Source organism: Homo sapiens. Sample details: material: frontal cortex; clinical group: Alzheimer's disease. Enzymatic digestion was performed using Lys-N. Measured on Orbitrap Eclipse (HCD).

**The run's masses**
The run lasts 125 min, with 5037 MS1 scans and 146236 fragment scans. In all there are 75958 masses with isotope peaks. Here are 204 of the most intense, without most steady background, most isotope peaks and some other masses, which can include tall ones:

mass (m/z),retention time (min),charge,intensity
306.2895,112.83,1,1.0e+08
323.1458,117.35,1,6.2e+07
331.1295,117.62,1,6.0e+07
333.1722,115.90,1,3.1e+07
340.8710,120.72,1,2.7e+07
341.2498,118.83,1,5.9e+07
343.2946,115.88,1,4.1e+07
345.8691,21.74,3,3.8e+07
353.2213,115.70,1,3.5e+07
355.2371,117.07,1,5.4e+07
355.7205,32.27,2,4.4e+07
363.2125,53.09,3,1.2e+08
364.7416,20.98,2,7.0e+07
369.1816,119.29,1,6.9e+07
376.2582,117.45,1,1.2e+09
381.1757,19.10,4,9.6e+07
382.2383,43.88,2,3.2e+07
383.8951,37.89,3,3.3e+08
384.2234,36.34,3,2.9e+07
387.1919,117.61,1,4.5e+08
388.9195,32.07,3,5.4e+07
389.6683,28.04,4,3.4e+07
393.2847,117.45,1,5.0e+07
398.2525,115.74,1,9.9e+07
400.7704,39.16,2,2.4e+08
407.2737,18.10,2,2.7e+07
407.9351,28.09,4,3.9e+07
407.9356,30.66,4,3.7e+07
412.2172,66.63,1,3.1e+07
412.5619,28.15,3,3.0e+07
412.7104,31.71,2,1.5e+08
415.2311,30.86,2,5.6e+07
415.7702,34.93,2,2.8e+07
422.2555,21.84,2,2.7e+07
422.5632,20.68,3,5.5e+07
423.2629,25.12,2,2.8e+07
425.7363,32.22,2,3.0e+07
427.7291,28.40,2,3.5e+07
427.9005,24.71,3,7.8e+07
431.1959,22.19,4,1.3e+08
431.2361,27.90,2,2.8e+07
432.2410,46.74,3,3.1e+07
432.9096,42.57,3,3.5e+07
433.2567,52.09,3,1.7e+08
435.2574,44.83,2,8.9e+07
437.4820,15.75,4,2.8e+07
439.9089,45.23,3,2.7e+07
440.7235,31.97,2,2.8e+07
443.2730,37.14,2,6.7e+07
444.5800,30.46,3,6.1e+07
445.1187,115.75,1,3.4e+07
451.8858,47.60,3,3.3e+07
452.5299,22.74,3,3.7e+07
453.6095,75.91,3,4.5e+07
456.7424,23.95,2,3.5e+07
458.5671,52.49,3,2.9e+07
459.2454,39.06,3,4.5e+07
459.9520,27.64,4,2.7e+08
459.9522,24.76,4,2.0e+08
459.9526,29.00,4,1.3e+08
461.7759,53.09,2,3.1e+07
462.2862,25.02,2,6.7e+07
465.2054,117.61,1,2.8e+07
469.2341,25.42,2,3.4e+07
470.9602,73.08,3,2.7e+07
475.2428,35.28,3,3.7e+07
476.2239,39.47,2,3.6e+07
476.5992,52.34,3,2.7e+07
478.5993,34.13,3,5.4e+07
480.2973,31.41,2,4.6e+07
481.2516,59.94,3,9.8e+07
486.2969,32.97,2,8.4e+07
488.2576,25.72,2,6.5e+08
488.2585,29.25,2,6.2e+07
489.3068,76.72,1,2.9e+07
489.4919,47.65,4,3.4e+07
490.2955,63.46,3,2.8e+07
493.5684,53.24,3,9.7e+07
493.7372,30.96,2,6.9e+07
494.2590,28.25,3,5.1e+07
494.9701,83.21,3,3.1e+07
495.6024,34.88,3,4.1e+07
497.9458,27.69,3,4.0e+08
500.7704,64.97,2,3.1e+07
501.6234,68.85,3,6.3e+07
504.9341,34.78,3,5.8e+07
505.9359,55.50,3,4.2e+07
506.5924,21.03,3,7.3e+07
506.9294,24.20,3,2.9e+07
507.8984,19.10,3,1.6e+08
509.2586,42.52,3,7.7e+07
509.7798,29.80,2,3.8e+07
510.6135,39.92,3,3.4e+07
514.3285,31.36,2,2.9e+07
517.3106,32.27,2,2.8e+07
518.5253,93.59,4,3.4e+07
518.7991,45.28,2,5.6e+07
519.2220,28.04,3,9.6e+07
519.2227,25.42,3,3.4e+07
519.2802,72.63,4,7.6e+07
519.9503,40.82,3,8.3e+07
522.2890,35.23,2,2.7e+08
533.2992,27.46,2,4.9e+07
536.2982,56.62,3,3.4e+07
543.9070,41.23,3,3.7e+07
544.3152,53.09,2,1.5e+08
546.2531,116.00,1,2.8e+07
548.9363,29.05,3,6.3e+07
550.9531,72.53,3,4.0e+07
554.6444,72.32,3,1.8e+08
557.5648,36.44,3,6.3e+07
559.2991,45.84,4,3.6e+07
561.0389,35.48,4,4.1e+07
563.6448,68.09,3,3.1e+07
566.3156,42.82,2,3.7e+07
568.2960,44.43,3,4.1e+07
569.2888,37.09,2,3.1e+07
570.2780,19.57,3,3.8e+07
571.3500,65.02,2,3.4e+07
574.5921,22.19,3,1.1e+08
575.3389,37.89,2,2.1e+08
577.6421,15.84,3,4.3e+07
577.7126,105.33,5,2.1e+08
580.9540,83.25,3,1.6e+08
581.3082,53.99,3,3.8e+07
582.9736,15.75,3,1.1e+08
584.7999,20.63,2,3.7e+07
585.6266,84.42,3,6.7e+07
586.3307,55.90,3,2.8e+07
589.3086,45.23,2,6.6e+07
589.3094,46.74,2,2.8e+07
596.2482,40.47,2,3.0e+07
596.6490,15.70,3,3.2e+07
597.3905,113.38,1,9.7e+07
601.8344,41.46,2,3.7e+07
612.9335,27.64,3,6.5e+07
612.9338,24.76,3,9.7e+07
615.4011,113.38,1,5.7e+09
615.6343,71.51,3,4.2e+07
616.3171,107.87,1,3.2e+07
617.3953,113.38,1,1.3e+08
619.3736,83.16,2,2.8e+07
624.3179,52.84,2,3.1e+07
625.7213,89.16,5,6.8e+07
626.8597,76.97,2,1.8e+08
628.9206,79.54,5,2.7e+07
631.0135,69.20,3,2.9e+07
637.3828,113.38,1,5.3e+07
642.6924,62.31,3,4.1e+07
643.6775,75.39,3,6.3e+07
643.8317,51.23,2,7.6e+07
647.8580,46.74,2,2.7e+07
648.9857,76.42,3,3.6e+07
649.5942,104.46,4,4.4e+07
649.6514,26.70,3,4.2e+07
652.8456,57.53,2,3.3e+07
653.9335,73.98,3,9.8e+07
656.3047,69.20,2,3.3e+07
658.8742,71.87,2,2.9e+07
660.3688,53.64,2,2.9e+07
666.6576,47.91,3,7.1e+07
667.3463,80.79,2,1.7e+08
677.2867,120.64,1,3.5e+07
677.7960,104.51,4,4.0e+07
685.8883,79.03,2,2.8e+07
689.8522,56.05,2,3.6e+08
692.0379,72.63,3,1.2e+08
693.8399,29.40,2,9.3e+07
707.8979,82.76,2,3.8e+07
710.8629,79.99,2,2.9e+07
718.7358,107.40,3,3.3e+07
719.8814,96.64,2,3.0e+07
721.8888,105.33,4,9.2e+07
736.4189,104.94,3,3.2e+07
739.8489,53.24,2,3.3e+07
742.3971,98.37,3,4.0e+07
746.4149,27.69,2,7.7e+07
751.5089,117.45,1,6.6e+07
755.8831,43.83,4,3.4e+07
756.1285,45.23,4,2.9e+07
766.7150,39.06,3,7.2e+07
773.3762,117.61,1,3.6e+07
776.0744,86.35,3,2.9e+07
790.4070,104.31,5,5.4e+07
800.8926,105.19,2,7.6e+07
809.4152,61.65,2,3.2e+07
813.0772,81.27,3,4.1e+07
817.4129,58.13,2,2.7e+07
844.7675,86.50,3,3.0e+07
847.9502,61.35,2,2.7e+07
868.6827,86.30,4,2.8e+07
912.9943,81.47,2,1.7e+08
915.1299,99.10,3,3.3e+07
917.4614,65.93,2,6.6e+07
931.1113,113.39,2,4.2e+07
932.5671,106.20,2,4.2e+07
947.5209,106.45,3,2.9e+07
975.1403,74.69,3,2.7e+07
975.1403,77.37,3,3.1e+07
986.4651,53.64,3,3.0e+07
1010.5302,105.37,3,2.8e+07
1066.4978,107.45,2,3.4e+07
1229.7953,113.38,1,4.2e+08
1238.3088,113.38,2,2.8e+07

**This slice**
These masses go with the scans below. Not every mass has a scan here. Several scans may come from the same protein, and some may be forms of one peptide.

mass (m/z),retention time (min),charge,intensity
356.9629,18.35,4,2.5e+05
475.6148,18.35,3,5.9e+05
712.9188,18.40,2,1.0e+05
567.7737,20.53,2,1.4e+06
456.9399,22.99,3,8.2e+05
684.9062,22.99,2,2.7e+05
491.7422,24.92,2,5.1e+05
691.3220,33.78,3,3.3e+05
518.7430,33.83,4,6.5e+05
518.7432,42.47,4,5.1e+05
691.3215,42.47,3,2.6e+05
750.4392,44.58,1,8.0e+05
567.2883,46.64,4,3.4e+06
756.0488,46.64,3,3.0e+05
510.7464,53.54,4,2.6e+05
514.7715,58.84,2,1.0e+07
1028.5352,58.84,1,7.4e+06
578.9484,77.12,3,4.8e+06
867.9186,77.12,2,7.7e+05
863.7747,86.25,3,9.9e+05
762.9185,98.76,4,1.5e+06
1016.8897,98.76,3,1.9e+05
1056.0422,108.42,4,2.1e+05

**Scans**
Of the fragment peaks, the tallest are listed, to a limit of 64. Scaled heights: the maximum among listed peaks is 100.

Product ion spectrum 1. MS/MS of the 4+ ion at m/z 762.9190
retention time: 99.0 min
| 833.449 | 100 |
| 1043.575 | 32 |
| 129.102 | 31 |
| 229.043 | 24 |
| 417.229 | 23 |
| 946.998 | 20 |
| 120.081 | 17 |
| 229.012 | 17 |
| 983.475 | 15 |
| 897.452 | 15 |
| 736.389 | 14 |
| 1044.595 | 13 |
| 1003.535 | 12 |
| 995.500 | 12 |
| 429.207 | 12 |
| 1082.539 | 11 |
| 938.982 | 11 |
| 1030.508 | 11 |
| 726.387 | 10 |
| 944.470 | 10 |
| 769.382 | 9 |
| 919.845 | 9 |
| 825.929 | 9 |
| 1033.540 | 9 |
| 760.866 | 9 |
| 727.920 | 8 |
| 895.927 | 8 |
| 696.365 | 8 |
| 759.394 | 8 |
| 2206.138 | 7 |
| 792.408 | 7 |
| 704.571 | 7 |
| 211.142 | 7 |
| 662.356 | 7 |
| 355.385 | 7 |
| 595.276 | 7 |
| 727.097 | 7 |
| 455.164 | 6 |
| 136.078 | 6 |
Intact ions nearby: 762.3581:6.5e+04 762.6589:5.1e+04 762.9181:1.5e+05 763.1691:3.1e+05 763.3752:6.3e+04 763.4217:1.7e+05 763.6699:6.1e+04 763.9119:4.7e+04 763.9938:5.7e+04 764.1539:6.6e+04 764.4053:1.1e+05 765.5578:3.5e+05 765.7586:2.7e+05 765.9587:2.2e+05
Annotation:
y6	736.389
y7 +P	833.449
y7^2	417.229
y9 +PI	1043.575
b4	429.207
b7 +PSL	726.387
b9 +QE	983.475
b10 +V	1082.539
b14^2	769.382
b15^2 +I	825.929
b17^2 +KN	946.998
b18^2 +I	1003.535
b6-18	595.276
b14-17^2	760.866
int(IP)	211.142
Imm-F	120.081
Putative peptide: KANDPSLQEVNLNNIKNIPIPTLREFA
Certainty: 90%
Protein: Tropomodulin-2 (TMOD2, Q9NZR1)

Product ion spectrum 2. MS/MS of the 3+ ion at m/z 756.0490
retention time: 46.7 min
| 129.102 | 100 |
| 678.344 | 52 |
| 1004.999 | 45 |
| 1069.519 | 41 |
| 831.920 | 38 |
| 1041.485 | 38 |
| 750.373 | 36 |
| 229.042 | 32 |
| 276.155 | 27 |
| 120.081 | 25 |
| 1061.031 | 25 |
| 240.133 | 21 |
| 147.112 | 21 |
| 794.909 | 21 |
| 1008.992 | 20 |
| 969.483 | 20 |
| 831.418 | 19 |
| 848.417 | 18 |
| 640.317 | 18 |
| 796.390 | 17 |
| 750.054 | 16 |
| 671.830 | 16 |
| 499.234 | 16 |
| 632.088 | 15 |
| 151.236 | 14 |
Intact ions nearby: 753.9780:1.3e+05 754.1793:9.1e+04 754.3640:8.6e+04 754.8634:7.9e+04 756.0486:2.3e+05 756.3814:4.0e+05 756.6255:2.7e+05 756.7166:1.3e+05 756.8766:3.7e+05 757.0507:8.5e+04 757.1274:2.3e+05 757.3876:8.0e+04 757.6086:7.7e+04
Annotation:
y1 +K	147.112
y2 +E	276.155
y6	678.344
y14^2	848.417
y16^2 +LE	969.483
y17^2 +A	1004.999
y18^2 +E	1069.519
b11^2	671.830
y1-18	129.102
b2-18	240.133
p-17^3	750.373
Imm-F	120.081
Putative peptide: KEALEQKDREDFVPFTGEK
Certainty: 90%
Protein: Tropomodulin-2 (TMOD2, Q9NZR1)

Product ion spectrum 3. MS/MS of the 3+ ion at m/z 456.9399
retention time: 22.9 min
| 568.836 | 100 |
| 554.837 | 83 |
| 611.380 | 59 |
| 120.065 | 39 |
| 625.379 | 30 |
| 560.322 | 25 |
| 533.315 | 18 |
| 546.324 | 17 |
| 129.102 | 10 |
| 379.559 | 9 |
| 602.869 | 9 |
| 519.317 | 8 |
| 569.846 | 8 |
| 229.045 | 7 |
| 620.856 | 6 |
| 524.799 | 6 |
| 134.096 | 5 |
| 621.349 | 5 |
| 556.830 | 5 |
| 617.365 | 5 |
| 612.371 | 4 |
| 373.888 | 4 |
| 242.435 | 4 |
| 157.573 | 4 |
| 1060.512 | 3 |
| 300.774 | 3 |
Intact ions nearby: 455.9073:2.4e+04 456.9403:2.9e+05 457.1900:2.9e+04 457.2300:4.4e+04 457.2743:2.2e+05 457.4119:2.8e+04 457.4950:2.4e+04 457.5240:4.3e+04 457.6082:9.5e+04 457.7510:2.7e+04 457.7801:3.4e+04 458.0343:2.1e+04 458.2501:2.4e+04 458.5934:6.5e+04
Annotation:
y1 +T	120.065
y11^2	556.830
y12^2 +Q	620.856
b10^2	533.315
b11^2 +A	568.836
b12^2 +I	625.379
y10-18^2	519.317
b10-17^2	524.799
b11-17^2	560.322
Putative peptide: KQGPRTRVAAAIT
Certainty: 90%
Protein: Tropomodulin-2 (TMOD2, Q9NZR1)

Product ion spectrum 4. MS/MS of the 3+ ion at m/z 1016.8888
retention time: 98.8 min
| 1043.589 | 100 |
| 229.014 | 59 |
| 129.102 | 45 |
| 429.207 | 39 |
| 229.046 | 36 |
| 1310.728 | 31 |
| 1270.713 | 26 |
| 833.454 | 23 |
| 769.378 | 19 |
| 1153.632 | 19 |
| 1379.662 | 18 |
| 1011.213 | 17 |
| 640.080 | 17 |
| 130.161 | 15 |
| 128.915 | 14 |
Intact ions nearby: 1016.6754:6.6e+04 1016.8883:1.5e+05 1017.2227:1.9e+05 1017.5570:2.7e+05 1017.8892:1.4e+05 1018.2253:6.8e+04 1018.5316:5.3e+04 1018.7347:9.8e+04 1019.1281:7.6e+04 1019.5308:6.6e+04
The same neutral mass as scan 1, in a different charge state and at about the same time. Recurring here: scan 1's b4, b14^2, y7 and y9.
Annotation:
y7	833.454
y9 +PI	1043.589
y11 +NI	1270.713
y23^2	1310.728
b4	429.207
b14^2	769.378
y20-17^2	1153.632
p-17^3	1011.213
Putative peptide: KANDPSLQEVNLNNIKNIPIPTLREFA
Certainty: 60%
Protein: Tropomodulin-2 (TMOD2, Q9NZR1), if the peptide is right

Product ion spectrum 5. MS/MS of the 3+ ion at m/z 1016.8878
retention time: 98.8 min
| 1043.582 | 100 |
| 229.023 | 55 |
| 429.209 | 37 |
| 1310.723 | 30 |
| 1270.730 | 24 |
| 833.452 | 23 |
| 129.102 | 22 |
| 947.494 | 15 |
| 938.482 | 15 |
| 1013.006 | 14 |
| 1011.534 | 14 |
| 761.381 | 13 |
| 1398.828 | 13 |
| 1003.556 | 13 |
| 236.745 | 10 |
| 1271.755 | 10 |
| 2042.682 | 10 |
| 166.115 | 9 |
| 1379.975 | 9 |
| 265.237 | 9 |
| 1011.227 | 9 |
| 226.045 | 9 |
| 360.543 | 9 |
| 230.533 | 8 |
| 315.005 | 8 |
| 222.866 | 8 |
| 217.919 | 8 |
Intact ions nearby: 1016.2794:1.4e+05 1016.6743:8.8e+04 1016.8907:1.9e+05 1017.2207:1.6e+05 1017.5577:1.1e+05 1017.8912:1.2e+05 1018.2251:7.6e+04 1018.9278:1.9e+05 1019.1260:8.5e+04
The same neutral mass as scan 1, at another charge and at about the same time. Recurring here: that scan's b4, b18^2, y7 and y9.
Annotation:
y7	833.452
y9 +PI	1043.582
y11 +NI	1270.730
y12 +K	1398.828
y23^2	1310.723
b4	429.209
b18^2	1003.556
b17-17^2	938.482
p-17^3	1011.227
Putative peptide: KANDPSLQEVNLNNIKNIPIPTLREFA
Certainty: 60%
Protein: Tropomodulin-2 (TMOD2, Q9NZR1), if the peptide is right

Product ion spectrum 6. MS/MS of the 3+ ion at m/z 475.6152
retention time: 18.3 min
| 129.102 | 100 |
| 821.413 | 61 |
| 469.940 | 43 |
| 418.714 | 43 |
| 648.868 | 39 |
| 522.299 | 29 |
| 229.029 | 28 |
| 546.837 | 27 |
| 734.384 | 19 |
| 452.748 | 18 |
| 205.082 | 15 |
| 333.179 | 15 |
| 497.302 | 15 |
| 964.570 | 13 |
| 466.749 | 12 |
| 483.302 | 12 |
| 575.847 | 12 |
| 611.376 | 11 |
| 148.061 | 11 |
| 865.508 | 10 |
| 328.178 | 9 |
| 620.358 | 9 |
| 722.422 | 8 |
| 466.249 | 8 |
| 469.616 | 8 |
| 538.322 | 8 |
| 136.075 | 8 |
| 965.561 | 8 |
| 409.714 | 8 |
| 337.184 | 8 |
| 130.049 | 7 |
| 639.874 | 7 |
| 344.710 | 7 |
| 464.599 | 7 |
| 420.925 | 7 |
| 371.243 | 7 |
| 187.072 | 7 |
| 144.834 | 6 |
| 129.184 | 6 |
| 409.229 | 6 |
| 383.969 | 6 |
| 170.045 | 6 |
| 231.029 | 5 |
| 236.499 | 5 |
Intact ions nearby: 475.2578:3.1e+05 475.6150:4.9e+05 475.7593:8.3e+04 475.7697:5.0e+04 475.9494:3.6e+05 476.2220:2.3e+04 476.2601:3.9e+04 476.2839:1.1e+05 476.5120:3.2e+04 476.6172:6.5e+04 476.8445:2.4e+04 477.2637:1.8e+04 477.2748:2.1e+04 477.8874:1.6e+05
Annotation:
y1 +E	148.061
y2 +G	205.082
y3 +K	333.179
y12^2	620.358
y13^2 +G	648.868
b4	371.243
b10^2	497.302
b11^2 +V	546.837
y1-18	130.049
y2-18	187.072
y13-18^2	639.874
b11-17^2	538.322
p-18^3	469.616
p-17^3	469.940
Putative peptide: KGGKGPVRNVVKGE
Certainty: 99%
Protein: Tropomodulin-2 (TMOD2, Q9NZR1)

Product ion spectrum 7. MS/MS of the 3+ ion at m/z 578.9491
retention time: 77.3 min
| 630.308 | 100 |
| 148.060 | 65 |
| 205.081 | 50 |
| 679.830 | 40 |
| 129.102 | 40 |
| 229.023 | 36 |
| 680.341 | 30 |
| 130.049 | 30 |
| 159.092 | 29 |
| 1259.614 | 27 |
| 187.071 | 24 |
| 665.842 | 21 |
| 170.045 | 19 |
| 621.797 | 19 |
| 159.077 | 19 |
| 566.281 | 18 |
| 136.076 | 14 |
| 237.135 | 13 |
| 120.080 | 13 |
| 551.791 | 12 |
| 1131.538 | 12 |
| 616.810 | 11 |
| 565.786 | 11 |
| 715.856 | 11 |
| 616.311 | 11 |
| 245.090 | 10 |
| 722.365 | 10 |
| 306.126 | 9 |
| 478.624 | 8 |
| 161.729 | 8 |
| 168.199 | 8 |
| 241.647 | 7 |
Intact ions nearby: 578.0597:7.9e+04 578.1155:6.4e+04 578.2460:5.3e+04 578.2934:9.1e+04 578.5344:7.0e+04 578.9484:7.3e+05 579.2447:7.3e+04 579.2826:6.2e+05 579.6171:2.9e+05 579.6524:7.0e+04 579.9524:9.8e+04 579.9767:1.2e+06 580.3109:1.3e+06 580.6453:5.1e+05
Annotation:
y1 +E	148.060
y2 +G	205.081
y3 +T	306.126
b9^2	565.786
b10 +E	1259.614
b10^2	630.308
b11^2 +V	679.830
y1-18	130.049
y2-18	187.071
b10-17^2	621.797
int(TG)	159.077
Imm-Y	136.076
Putative peptide: KGDYYRYLAEVATGE
Certainty: 90%
Protein: 14-3-3 protein gamma (YWHAG, P61981)

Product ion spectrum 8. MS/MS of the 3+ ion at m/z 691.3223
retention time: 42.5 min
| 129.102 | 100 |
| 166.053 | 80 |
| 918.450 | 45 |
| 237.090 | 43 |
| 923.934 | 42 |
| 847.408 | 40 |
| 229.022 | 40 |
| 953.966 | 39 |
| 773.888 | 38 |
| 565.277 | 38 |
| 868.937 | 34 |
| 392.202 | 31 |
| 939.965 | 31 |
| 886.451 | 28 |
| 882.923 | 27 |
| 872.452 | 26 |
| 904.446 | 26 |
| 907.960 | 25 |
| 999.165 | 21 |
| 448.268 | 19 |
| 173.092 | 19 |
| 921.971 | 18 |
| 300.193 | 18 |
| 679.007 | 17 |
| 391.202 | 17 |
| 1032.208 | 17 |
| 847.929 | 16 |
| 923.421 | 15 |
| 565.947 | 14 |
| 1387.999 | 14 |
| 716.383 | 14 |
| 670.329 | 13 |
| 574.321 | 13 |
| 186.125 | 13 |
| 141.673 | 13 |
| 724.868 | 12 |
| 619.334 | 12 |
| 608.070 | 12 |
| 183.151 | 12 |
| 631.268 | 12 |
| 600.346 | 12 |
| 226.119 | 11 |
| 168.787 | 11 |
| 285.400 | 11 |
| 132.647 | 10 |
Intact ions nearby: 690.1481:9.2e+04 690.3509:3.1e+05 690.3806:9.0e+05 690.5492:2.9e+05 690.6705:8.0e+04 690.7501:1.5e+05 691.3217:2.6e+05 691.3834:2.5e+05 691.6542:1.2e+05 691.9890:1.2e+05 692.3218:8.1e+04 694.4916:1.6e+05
Annotation:
y1 +M(+15.99)	166.053
y2 +A	237.090
b12^2	716.383
b13^2 +D	773.888
b14^2 +M(+15.99)	847.408
b15^2 +A	882.923
b16^2 +A	918.450
b17^2 +A	953.966
y2-64	173.092
Putative peptide: KARLAEQAERYDDM(+15.99)AAAM(+15.99)
Certainty: 90%
Protein: 14-3-3 protein gamma (YWHAG, P61981)

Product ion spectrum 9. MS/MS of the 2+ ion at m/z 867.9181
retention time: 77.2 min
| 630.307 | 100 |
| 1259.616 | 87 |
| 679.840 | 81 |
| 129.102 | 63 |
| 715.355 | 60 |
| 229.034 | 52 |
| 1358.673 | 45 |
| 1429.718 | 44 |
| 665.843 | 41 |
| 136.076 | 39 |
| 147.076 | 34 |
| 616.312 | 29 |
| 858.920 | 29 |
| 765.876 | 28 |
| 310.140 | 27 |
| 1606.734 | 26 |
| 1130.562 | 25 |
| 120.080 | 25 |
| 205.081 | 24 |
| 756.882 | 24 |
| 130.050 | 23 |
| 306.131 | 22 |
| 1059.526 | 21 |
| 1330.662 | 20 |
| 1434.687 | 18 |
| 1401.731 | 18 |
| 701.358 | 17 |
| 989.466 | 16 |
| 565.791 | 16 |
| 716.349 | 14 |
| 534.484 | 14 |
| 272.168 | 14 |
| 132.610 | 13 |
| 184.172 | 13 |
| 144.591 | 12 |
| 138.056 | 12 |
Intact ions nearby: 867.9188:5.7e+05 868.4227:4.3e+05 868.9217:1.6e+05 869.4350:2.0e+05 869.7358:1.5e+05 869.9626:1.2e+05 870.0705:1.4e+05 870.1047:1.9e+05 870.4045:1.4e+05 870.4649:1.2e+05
The same neutral mass as scan 7, in a different charge state and at about the same time. Shared peaks include that scan's b9^2, b10, b10^2, b11^2, y2 and y3.
Annotation:
y2 +GE	205.081
y3 +T	306.131
y12	1434.687
y14 +GD	1606.734
b8	1059.526
b9 +A	1130.562
b9^2	565.791
b10 +E	1259.616
b10^2	630.307
b11 +V	1358.673
b11^2	679.840
b12 +A	1429.718
b12^2	715.355
b13^2 +T	765.876
y1-18	130.050
b13-18^2	756.882
p-18^2	858.920
Imm-Y	136.076
Putative peptide: KGDYYRYLAEVATGE
Certainty: 99%
Protein: 14-3-3 protein gamma (YWHAG, P61981)

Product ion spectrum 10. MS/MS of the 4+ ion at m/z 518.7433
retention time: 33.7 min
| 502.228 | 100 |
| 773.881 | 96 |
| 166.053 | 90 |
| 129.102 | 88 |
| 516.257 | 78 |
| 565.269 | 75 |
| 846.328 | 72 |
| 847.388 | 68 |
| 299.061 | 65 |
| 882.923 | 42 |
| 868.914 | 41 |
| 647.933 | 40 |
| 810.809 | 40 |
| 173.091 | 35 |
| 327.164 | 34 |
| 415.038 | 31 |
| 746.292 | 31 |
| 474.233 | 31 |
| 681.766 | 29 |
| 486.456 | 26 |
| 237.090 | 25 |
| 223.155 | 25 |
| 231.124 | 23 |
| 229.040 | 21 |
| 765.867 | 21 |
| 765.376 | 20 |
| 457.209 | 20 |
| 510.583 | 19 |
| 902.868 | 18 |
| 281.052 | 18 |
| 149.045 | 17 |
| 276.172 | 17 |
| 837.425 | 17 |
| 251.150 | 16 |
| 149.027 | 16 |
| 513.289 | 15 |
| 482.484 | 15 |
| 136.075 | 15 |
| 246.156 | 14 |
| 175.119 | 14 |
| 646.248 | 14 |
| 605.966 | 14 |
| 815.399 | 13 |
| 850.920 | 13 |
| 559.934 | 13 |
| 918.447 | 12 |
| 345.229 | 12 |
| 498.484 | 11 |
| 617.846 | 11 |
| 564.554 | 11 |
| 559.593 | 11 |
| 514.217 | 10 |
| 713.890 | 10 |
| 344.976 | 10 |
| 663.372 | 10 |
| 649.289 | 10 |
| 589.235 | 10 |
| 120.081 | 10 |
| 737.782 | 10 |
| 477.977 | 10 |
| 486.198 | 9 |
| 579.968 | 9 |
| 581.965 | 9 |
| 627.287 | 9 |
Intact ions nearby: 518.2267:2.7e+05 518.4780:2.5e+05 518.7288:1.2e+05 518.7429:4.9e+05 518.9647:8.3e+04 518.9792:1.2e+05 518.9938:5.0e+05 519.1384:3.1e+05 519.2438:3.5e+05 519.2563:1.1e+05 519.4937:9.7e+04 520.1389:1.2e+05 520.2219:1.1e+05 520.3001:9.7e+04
Same neutral mass as scan 8, at another charge, but 9 min earlier. The peaks in common include that scan's b13^2, b15^2, b16^2, y1 and y2.
Annotation:
y1 +M(+15.99)	166.053
y2 +A	237.090
b13^2	773.881
b13^3	516.257
b14^3 +M(+15.99)	565.269
b15^2 +A	882.923
b16^2 +A	918.447
y2-64	173.091
b13-17^2	765.376
Imm-Y	136.075
Putative peptide: KARLAEQAERYDDM(+15.99)AAAM(+15.99)
Certainty: 90%
Protein: 14-3-3 protein gamma (YWHAG, P61981)

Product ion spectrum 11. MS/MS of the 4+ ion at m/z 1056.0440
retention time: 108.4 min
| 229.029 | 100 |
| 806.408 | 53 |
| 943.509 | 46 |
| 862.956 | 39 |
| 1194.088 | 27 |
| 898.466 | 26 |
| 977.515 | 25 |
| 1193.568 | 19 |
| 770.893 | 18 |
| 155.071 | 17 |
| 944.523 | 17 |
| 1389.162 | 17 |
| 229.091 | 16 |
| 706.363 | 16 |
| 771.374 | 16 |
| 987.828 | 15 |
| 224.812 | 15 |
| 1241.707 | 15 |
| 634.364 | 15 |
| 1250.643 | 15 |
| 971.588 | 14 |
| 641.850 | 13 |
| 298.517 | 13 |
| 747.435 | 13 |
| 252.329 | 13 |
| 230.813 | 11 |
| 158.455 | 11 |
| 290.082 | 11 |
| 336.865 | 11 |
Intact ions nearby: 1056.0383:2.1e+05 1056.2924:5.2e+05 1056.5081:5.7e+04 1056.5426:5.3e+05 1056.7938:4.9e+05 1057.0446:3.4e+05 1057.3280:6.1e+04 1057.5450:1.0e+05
Annotation:
y9	977.515
b8	943.509
b11^2 +PEL	641.850
b12^2 +E	706.363
b13^2 +E	770.893
b14^2 +A	806.408
b15^2 +L	862.956
b16^2 +A	898.466
b22^2	1193.568
b25^2 +LYD	1389.162
b27^3 +LA	987.828
int(NN)	229.091
Putative peptide: KEEKVTLDPELEEALASASDTELYDLAAVLGVHNLLNNP
Certainty: 90%
Protein: Tropomodulin-2 (TMOD2, Q9NZR1)

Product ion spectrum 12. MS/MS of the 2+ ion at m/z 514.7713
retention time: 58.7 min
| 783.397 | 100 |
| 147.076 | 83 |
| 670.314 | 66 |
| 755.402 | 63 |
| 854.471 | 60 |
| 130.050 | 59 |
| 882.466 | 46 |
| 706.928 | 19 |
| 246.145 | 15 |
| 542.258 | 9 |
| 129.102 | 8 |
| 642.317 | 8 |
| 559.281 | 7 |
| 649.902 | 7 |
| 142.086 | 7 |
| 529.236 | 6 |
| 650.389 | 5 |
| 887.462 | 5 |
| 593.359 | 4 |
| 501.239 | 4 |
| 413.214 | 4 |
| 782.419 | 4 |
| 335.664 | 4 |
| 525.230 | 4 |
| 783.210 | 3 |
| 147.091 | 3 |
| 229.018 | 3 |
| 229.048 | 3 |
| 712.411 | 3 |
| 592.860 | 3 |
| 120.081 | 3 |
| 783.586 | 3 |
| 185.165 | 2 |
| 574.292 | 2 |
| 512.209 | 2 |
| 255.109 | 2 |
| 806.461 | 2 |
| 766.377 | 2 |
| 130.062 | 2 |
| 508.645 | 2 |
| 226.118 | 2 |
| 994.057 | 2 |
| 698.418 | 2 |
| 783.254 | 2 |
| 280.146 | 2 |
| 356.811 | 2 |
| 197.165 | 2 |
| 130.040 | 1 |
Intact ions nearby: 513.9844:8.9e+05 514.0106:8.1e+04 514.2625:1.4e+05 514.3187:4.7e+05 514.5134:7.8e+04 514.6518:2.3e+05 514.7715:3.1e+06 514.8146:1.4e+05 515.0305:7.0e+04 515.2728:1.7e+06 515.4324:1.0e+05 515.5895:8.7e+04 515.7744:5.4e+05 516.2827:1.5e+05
Annotation:
y1 +Q	147.076
y2 +V	246.145
y7	887.462
b1 +(+42.01)-V	142.086
b3 +DR	413.214
b4 +E	542.258
b5 +Q	670.314
b5^2	335.664
b6 +L	783.397
b7 +V	882.466
y1-17	130.050
y6-17	755.402
b4-17	525.230
b6-17	766.377
a5	642.317
a7	854.471
int(DREQ)	529.236
Putative peptide: (+42.01)-VDREQLVQ
Certainty: 99%
Protein: 14-3-3 protein gamma (YWHAG, P61981)

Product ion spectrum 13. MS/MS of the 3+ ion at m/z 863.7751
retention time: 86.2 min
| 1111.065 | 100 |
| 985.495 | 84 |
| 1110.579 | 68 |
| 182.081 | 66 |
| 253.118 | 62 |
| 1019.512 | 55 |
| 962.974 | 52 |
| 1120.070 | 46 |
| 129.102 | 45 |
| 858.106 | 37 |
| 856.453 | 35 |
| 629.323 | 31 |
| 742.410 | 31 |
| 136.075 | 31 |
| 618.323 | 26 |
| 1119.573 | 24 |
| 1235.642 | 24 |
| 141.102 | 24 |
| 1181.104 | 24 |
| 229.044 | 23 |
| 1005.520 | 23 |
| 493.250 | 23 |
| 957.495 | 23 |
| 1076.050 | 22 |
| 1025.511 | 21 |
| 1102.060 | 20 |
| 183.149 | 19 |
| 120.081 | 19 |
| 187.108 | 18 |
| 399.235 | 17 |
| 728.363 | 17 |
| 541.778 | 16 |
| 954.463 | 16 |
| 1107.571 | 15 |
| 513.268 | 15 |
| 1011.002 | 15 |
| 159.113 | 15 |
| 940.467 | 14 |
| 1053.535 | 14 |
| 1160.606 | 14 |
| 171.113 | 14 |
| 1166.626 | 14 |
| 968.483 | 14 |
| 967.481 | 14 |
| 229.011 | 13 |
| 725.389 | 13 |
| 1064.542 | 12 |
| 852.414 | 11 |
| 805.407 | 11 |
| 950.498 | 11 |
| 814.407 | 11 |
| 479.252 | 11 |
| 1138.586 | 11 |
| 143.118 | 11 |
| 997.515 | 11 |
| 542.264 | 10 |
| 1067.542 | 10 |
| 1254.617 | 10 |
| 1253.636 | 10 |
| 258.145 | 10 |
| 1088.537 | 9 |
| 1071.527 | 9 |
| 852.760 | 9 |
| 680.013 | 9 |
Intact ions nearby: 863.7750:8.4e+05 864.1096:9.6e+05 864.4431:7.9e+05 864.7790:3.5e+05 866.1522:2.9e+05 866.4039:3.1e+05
Annotation:
y1 +Y	182.081
y2 +A	253.118
b5	629.323
b6 +L	742.410
b7 +N	856.453
b8 +E	985.495
b8^2	493.250
b9^2 +P	541.778
b16^2	962.974
b17^2 +L	1019.512
b18^2 +L	1076.050
b19^2 +S	1119.573
b6-17	725.389
b8-18	967.481
b9-18	1064.542
b16-17^2	954.463
b17-17^2	1011.002
b18-17^2	1067.542
b19-17^2	1111.065
a8	957.495
p-17^3	858.106
int(VA-28)	143.118
int(SV-28)	159.113
int(VA)	171.113
int(SV)	187.108
int(SVA)	258.145
Imm-Y	136.075
b8-18+i	968.483
b19^2+i	1120.070
Putative peptide: KNVTE(+57.02)LNEPLSNEERNLLSVAY
Certainty: 25%
Not ruled out: K(+57.02)NVTELNEPLSNEERNLLSVAY (10%); (+57.02)-KNVTELNEPLSNEERNLLSVAY (10%)
Localization is not certain.
Protein: 14-3-3 protein gamma (YWHAG, P61981), if the peptide is right

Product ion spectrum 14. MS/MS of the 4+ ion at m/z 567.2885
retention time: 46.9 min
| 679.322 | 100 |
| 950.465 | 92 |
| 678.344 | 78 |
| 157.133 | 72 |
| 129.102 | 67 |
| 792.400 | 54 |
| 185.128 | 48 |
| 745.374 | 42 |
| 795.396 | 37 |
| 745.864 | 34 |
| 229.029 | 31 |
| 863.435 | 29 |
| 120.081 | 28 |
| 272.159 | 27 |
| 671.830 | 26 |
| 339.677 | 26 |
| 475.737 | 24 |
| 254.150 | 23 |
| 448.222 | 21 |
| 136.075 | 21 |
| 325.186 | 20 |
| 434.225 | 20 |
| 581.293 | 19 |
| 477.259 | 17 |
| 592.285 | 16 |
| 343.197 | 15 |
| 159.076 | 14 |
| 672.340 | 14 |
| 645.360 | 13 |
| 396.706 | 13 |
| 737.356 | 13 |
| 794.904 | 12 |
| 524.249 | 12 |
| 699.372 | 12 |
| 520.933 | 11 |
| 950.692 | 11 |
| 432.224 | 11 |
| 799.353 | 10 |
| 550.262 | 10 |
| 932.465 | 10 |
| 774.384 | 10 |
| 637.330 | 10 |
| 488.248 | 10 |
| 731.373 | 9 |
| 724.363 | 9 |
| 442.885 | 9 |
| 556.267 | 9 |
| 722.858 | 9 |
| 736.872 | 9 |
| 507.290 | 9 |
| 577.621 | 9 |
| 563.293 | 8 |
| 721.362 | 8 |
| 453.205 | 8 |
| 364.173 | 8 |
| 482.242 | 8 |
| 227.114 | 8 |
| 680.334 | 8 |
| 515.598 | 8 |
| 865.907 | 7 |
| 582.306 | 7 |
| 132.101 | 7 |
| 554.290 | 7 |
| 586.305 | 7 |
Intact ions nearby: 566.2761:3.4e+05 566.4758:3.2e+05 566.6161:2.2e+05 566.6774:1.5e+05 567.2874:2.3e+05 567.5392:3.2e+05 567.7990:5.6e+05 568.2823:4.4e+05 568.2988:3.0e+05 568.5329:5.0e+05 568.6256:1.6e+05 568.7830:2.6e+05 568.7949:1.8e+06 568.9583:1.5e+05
Annotation:
y4	434.225
y5 +F	581.293
y6 +P	678.344
y6^2	339.677
b6	699.372
b11^2	671.830
b11^3	448.222
b12^2 +F	745.374
b13^2 +V	794.904
y1-18	129.102
y5-18	563.293
b5-17	554.290
Imm-F	120.081
Putative peptide: KEALEQKDREDFVPFTGEK
Certainty: 90%
Protein: Tropomodulin-2 (TMOD2, Q9NZR1)

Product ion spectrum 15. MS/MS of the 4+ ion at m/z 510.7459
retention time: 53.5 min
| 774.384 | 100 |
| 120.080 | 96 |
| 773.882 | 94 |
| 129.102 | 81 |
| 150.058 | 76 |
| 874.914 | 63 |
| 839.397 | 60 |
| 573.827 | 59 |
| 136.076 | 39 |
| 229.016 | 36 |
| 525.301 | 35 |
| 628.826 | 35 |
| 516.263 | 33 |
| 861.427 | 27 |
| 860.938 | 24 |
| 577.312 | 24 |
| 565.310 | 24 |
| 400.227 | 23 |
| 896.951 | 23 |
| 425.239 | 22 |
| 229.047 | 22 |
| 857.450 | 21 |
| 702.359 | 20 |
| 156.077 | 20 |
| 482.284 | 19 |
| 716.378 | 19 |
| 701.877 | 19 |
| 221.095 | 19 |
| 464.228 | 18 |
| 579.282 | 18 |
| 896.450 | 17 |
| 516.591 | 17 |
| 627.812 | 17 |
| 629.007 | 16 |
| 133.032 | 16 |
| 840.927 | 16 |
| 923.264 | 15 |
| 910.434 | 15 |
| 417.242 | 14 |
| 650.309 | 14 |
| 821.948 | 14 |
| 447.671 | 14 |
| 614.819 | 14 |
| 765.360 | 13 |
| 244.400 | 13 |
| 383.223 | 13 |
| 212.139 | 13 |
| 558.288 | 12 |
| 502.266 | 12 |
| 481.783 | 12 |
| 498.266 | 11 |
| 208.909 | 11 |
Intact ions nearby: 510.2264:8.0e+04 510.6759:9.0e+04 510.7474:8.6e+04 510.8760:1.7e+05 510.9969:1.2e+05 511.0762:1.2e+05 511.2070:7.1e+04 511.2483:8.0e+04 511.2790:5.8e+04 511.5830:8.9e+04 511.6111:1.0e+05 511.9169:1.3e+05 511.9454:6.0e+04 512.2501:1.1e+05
Annotation:
y1 +M	150.058
y2 +A	221.095
b12^2	716.378
b13^2 +D	773.882
b13^3	516.263
b14^2 +M	839.397
b15^2 +A	874.914
b16^2 +A	910.434
b13-17^2	765.360
Imm-Y	136.076
b13^2+i	774.384
Putative peptide: KARLAEQAERYDDMAAAM
Certainty: 90%
Protein: 14-3-3 protein gamma (YWHAG, P61981)

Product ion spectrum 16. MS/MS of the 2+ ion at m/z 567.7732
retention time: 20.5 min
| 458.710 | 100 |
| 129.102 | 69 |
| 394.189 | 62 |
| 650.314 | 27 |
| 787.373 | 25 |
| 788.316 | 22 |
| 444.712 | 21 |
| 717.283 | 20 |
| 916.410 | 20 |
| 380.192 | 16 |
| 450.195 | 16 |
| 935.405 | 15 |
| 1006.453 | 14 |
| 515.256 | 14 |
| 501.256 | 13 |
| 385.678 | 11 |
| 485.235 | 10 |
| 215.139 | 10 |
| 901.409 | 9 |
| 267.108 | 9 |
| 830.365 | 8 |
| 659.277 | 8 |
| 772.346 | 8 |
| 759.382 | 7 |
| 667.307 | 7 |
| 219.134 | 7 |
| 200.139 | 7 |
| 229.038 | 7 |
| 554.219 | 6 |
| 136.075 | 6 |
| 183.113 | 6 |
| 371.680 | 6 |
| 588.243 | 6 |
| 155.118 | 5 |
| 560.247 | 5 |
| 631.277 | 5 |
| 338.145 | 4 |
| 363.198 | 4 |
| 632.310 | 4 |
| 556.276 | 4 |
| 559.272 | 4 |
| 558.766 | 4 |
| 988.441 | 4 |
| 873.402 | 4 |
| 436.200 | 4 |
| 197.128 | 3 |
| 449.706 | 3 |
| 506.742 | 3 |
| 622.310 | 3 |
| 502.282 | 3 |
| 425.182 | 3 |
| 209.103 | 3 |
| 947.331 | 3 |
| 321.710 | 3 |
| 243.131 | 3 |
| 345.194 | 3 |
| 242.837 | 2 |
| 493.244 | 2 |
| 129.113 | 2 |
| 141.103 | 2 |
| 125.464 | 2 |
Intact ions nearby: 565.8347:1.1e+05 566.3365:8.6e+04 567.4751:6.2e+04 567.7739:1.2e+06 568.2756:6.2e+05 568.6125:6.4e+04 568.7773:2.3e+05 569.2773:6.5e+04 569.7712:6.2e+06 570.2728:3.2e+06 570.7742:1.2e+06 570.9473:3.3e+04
Annotation:
y2 +IS	219.134
y4 +HE	485.235
y5 +A	556.276
y7 +SE	772.346
y8 +Y	935.405
y9 +A	1006.453
b2 +KA	200.139
b3 +Y	363.198
b6 +SEA	650.314
b7 +H	787.373
b7^2	394.189
b8 +E	916.410
b8^2	458.710
b9^2 +I	515.256
y6-18	667.307
y9-18	988.441
b2-17	183.113
b3-18	345.194
b6-18	632.310
b7-17^2	385.678
b8-18^2	449.706
b8-17^2	450.195
b9-17^2	506.742
a7	759.382
p-18^2	558.766
int(AH)	209.103
int(HE)	267.108
int(EAH)	338.145
int(HEI)	380.192
Imm-Y	136.075
p-18^2+i	559.272
Putative peptide: KAYSEAHEIS
Certainty: 99%
Protein: 14-3-3 protein gamma (YWHAG, P61981)

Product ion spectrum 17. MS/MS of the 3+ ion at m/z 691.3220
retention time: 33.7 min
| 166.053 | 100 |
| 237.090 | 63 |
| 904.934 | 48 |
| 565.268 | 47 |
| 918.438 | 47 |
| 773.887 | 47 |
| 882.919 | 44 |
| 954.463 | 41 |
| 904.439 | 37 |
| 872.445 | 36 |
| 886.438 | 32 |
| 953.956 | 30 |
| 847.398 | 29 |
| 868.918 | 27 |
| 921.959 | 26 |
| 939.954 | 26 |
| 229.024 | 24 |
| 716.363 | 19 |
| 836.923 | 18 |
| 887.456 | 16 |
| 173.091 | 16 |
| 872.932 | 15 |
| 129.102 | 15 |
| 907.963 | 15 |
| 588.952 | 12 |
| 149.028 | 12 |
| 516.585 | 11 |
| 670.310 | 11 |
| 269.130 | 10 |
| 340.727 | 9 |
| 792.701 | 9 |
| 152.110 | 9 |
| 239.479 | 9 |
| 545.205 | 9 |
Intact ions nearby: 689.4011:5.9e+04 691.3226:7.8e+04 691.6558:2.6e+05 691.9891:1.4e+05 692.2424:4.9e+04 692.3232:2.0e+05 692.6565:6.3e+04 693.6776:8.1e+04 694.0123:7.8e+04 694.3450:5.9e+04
Same neutral mass as scan 10, at another charge and at about the same time. Shared peaks include scan 10's b13^2, b15^2, b16^2, y1 and y2.
Annotation:
y1 +M(+15.99)	166.053
y2 +A	237.090
b12^2	716.363
b13^2 +D	773.887
b14^2 +M(+15.99)	847.398
b15^2 +A	882.919
b16^2 +A	918.438
b17^2 +A	953.956
y2-64	173.091
b17^2+i	954.463
Putative peptide: KARLAEQAERYDDM(+15.99)AAAM(+15.99)
Certainty: 90%
Protein: 14-3-3 protein gamma (YWHAG, P61981)

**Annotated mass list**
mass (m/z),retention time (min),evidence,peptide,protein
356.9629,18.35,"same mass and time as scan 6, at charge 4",KGGKGPVRNVVKGE,TMOD2
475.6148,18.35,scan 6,KGGKGPVRNVVKGE,TMOD2
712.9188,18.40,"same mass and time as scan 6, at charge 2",KGGKGPVRNVVKGE,TMOD2
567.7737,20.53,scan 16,KAYSEAHEIS,YWHAG
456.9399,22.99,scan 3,KQGPRTRVAAAIT,TMOD2
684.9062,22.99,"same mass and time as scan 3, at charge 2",KQGPRTRVAAAIT,TMOD2
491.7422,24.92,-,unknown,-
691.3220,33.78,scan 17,KARLAEQAERYDDM(+15.99)AAAM(+15.99),YWHAG
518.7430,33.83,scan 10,KARLAEQAERYDDM(+15.99)AAAM(+15.99),YWHAG
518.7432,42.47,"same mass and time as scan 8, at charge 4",KARLAEQAERYDDM(+15.99)AAAM(+15.99),YWHAG
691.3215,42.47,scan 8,KARLAEQAERYDDM(+15.99)AAAM(+15.99),YWHAG
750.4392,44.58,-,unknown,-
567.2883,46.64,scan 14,KEALEQKDREDFVPFTGEK,TMOD2
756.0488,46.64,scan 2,KEALEQKDREDFVPFTGEK,TMOD2
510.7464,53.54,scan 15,KARLAEQAERYDDMAAAM,YWHAG
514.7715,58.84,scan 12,(+42.01)-VDREQLVQ,YWHAG
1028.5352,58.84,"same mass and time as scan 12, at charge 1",(+42.01)-VDREQLVQ,YWHAG
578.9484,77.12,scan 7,KGDYYRYLAEVATGE,YWHAG
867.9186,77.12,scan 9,KGDYYRYLAEVATGE,YWHAG
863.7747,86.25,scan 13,KNVTE(+57.02)LNEPLSNEERNLLSVAY (only a guess),"YWHAG, if the peptide is right"
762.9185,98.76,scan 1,KANDPSLQEVNLNNIKNIPIPTLREFA,TMOD2
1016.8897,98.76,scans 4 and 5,KANDPSLQEVNLNNIKNIPIPTLREFA (uncertain),"TMOD2, if the peptide is right"
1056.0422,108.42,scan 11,KEEKVTLDPELEEALASASDTELYDLAAVLGVHNLLNNP,TMOD2

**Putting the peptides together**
- Scans 1, 2, 3, 6, 11 and 14: 5 peptides of Tropomodulin-2 (TMOD2, Q9NZR1). These scans cover residues 75-93, 109-147, 157-170, 193-219 and 323-335 of its 351 residues. Scans 4 and 5 may belong here too.
- Scans 7, 8, 9, 10, 12, 15, 16 and 17: 4 peptides of 14-3-3 protein gamma (YWHAG, P61981). These scans cover residues 2-27, 127-141 and 152-161 of its 247 residues. Scan 13 may belong here too.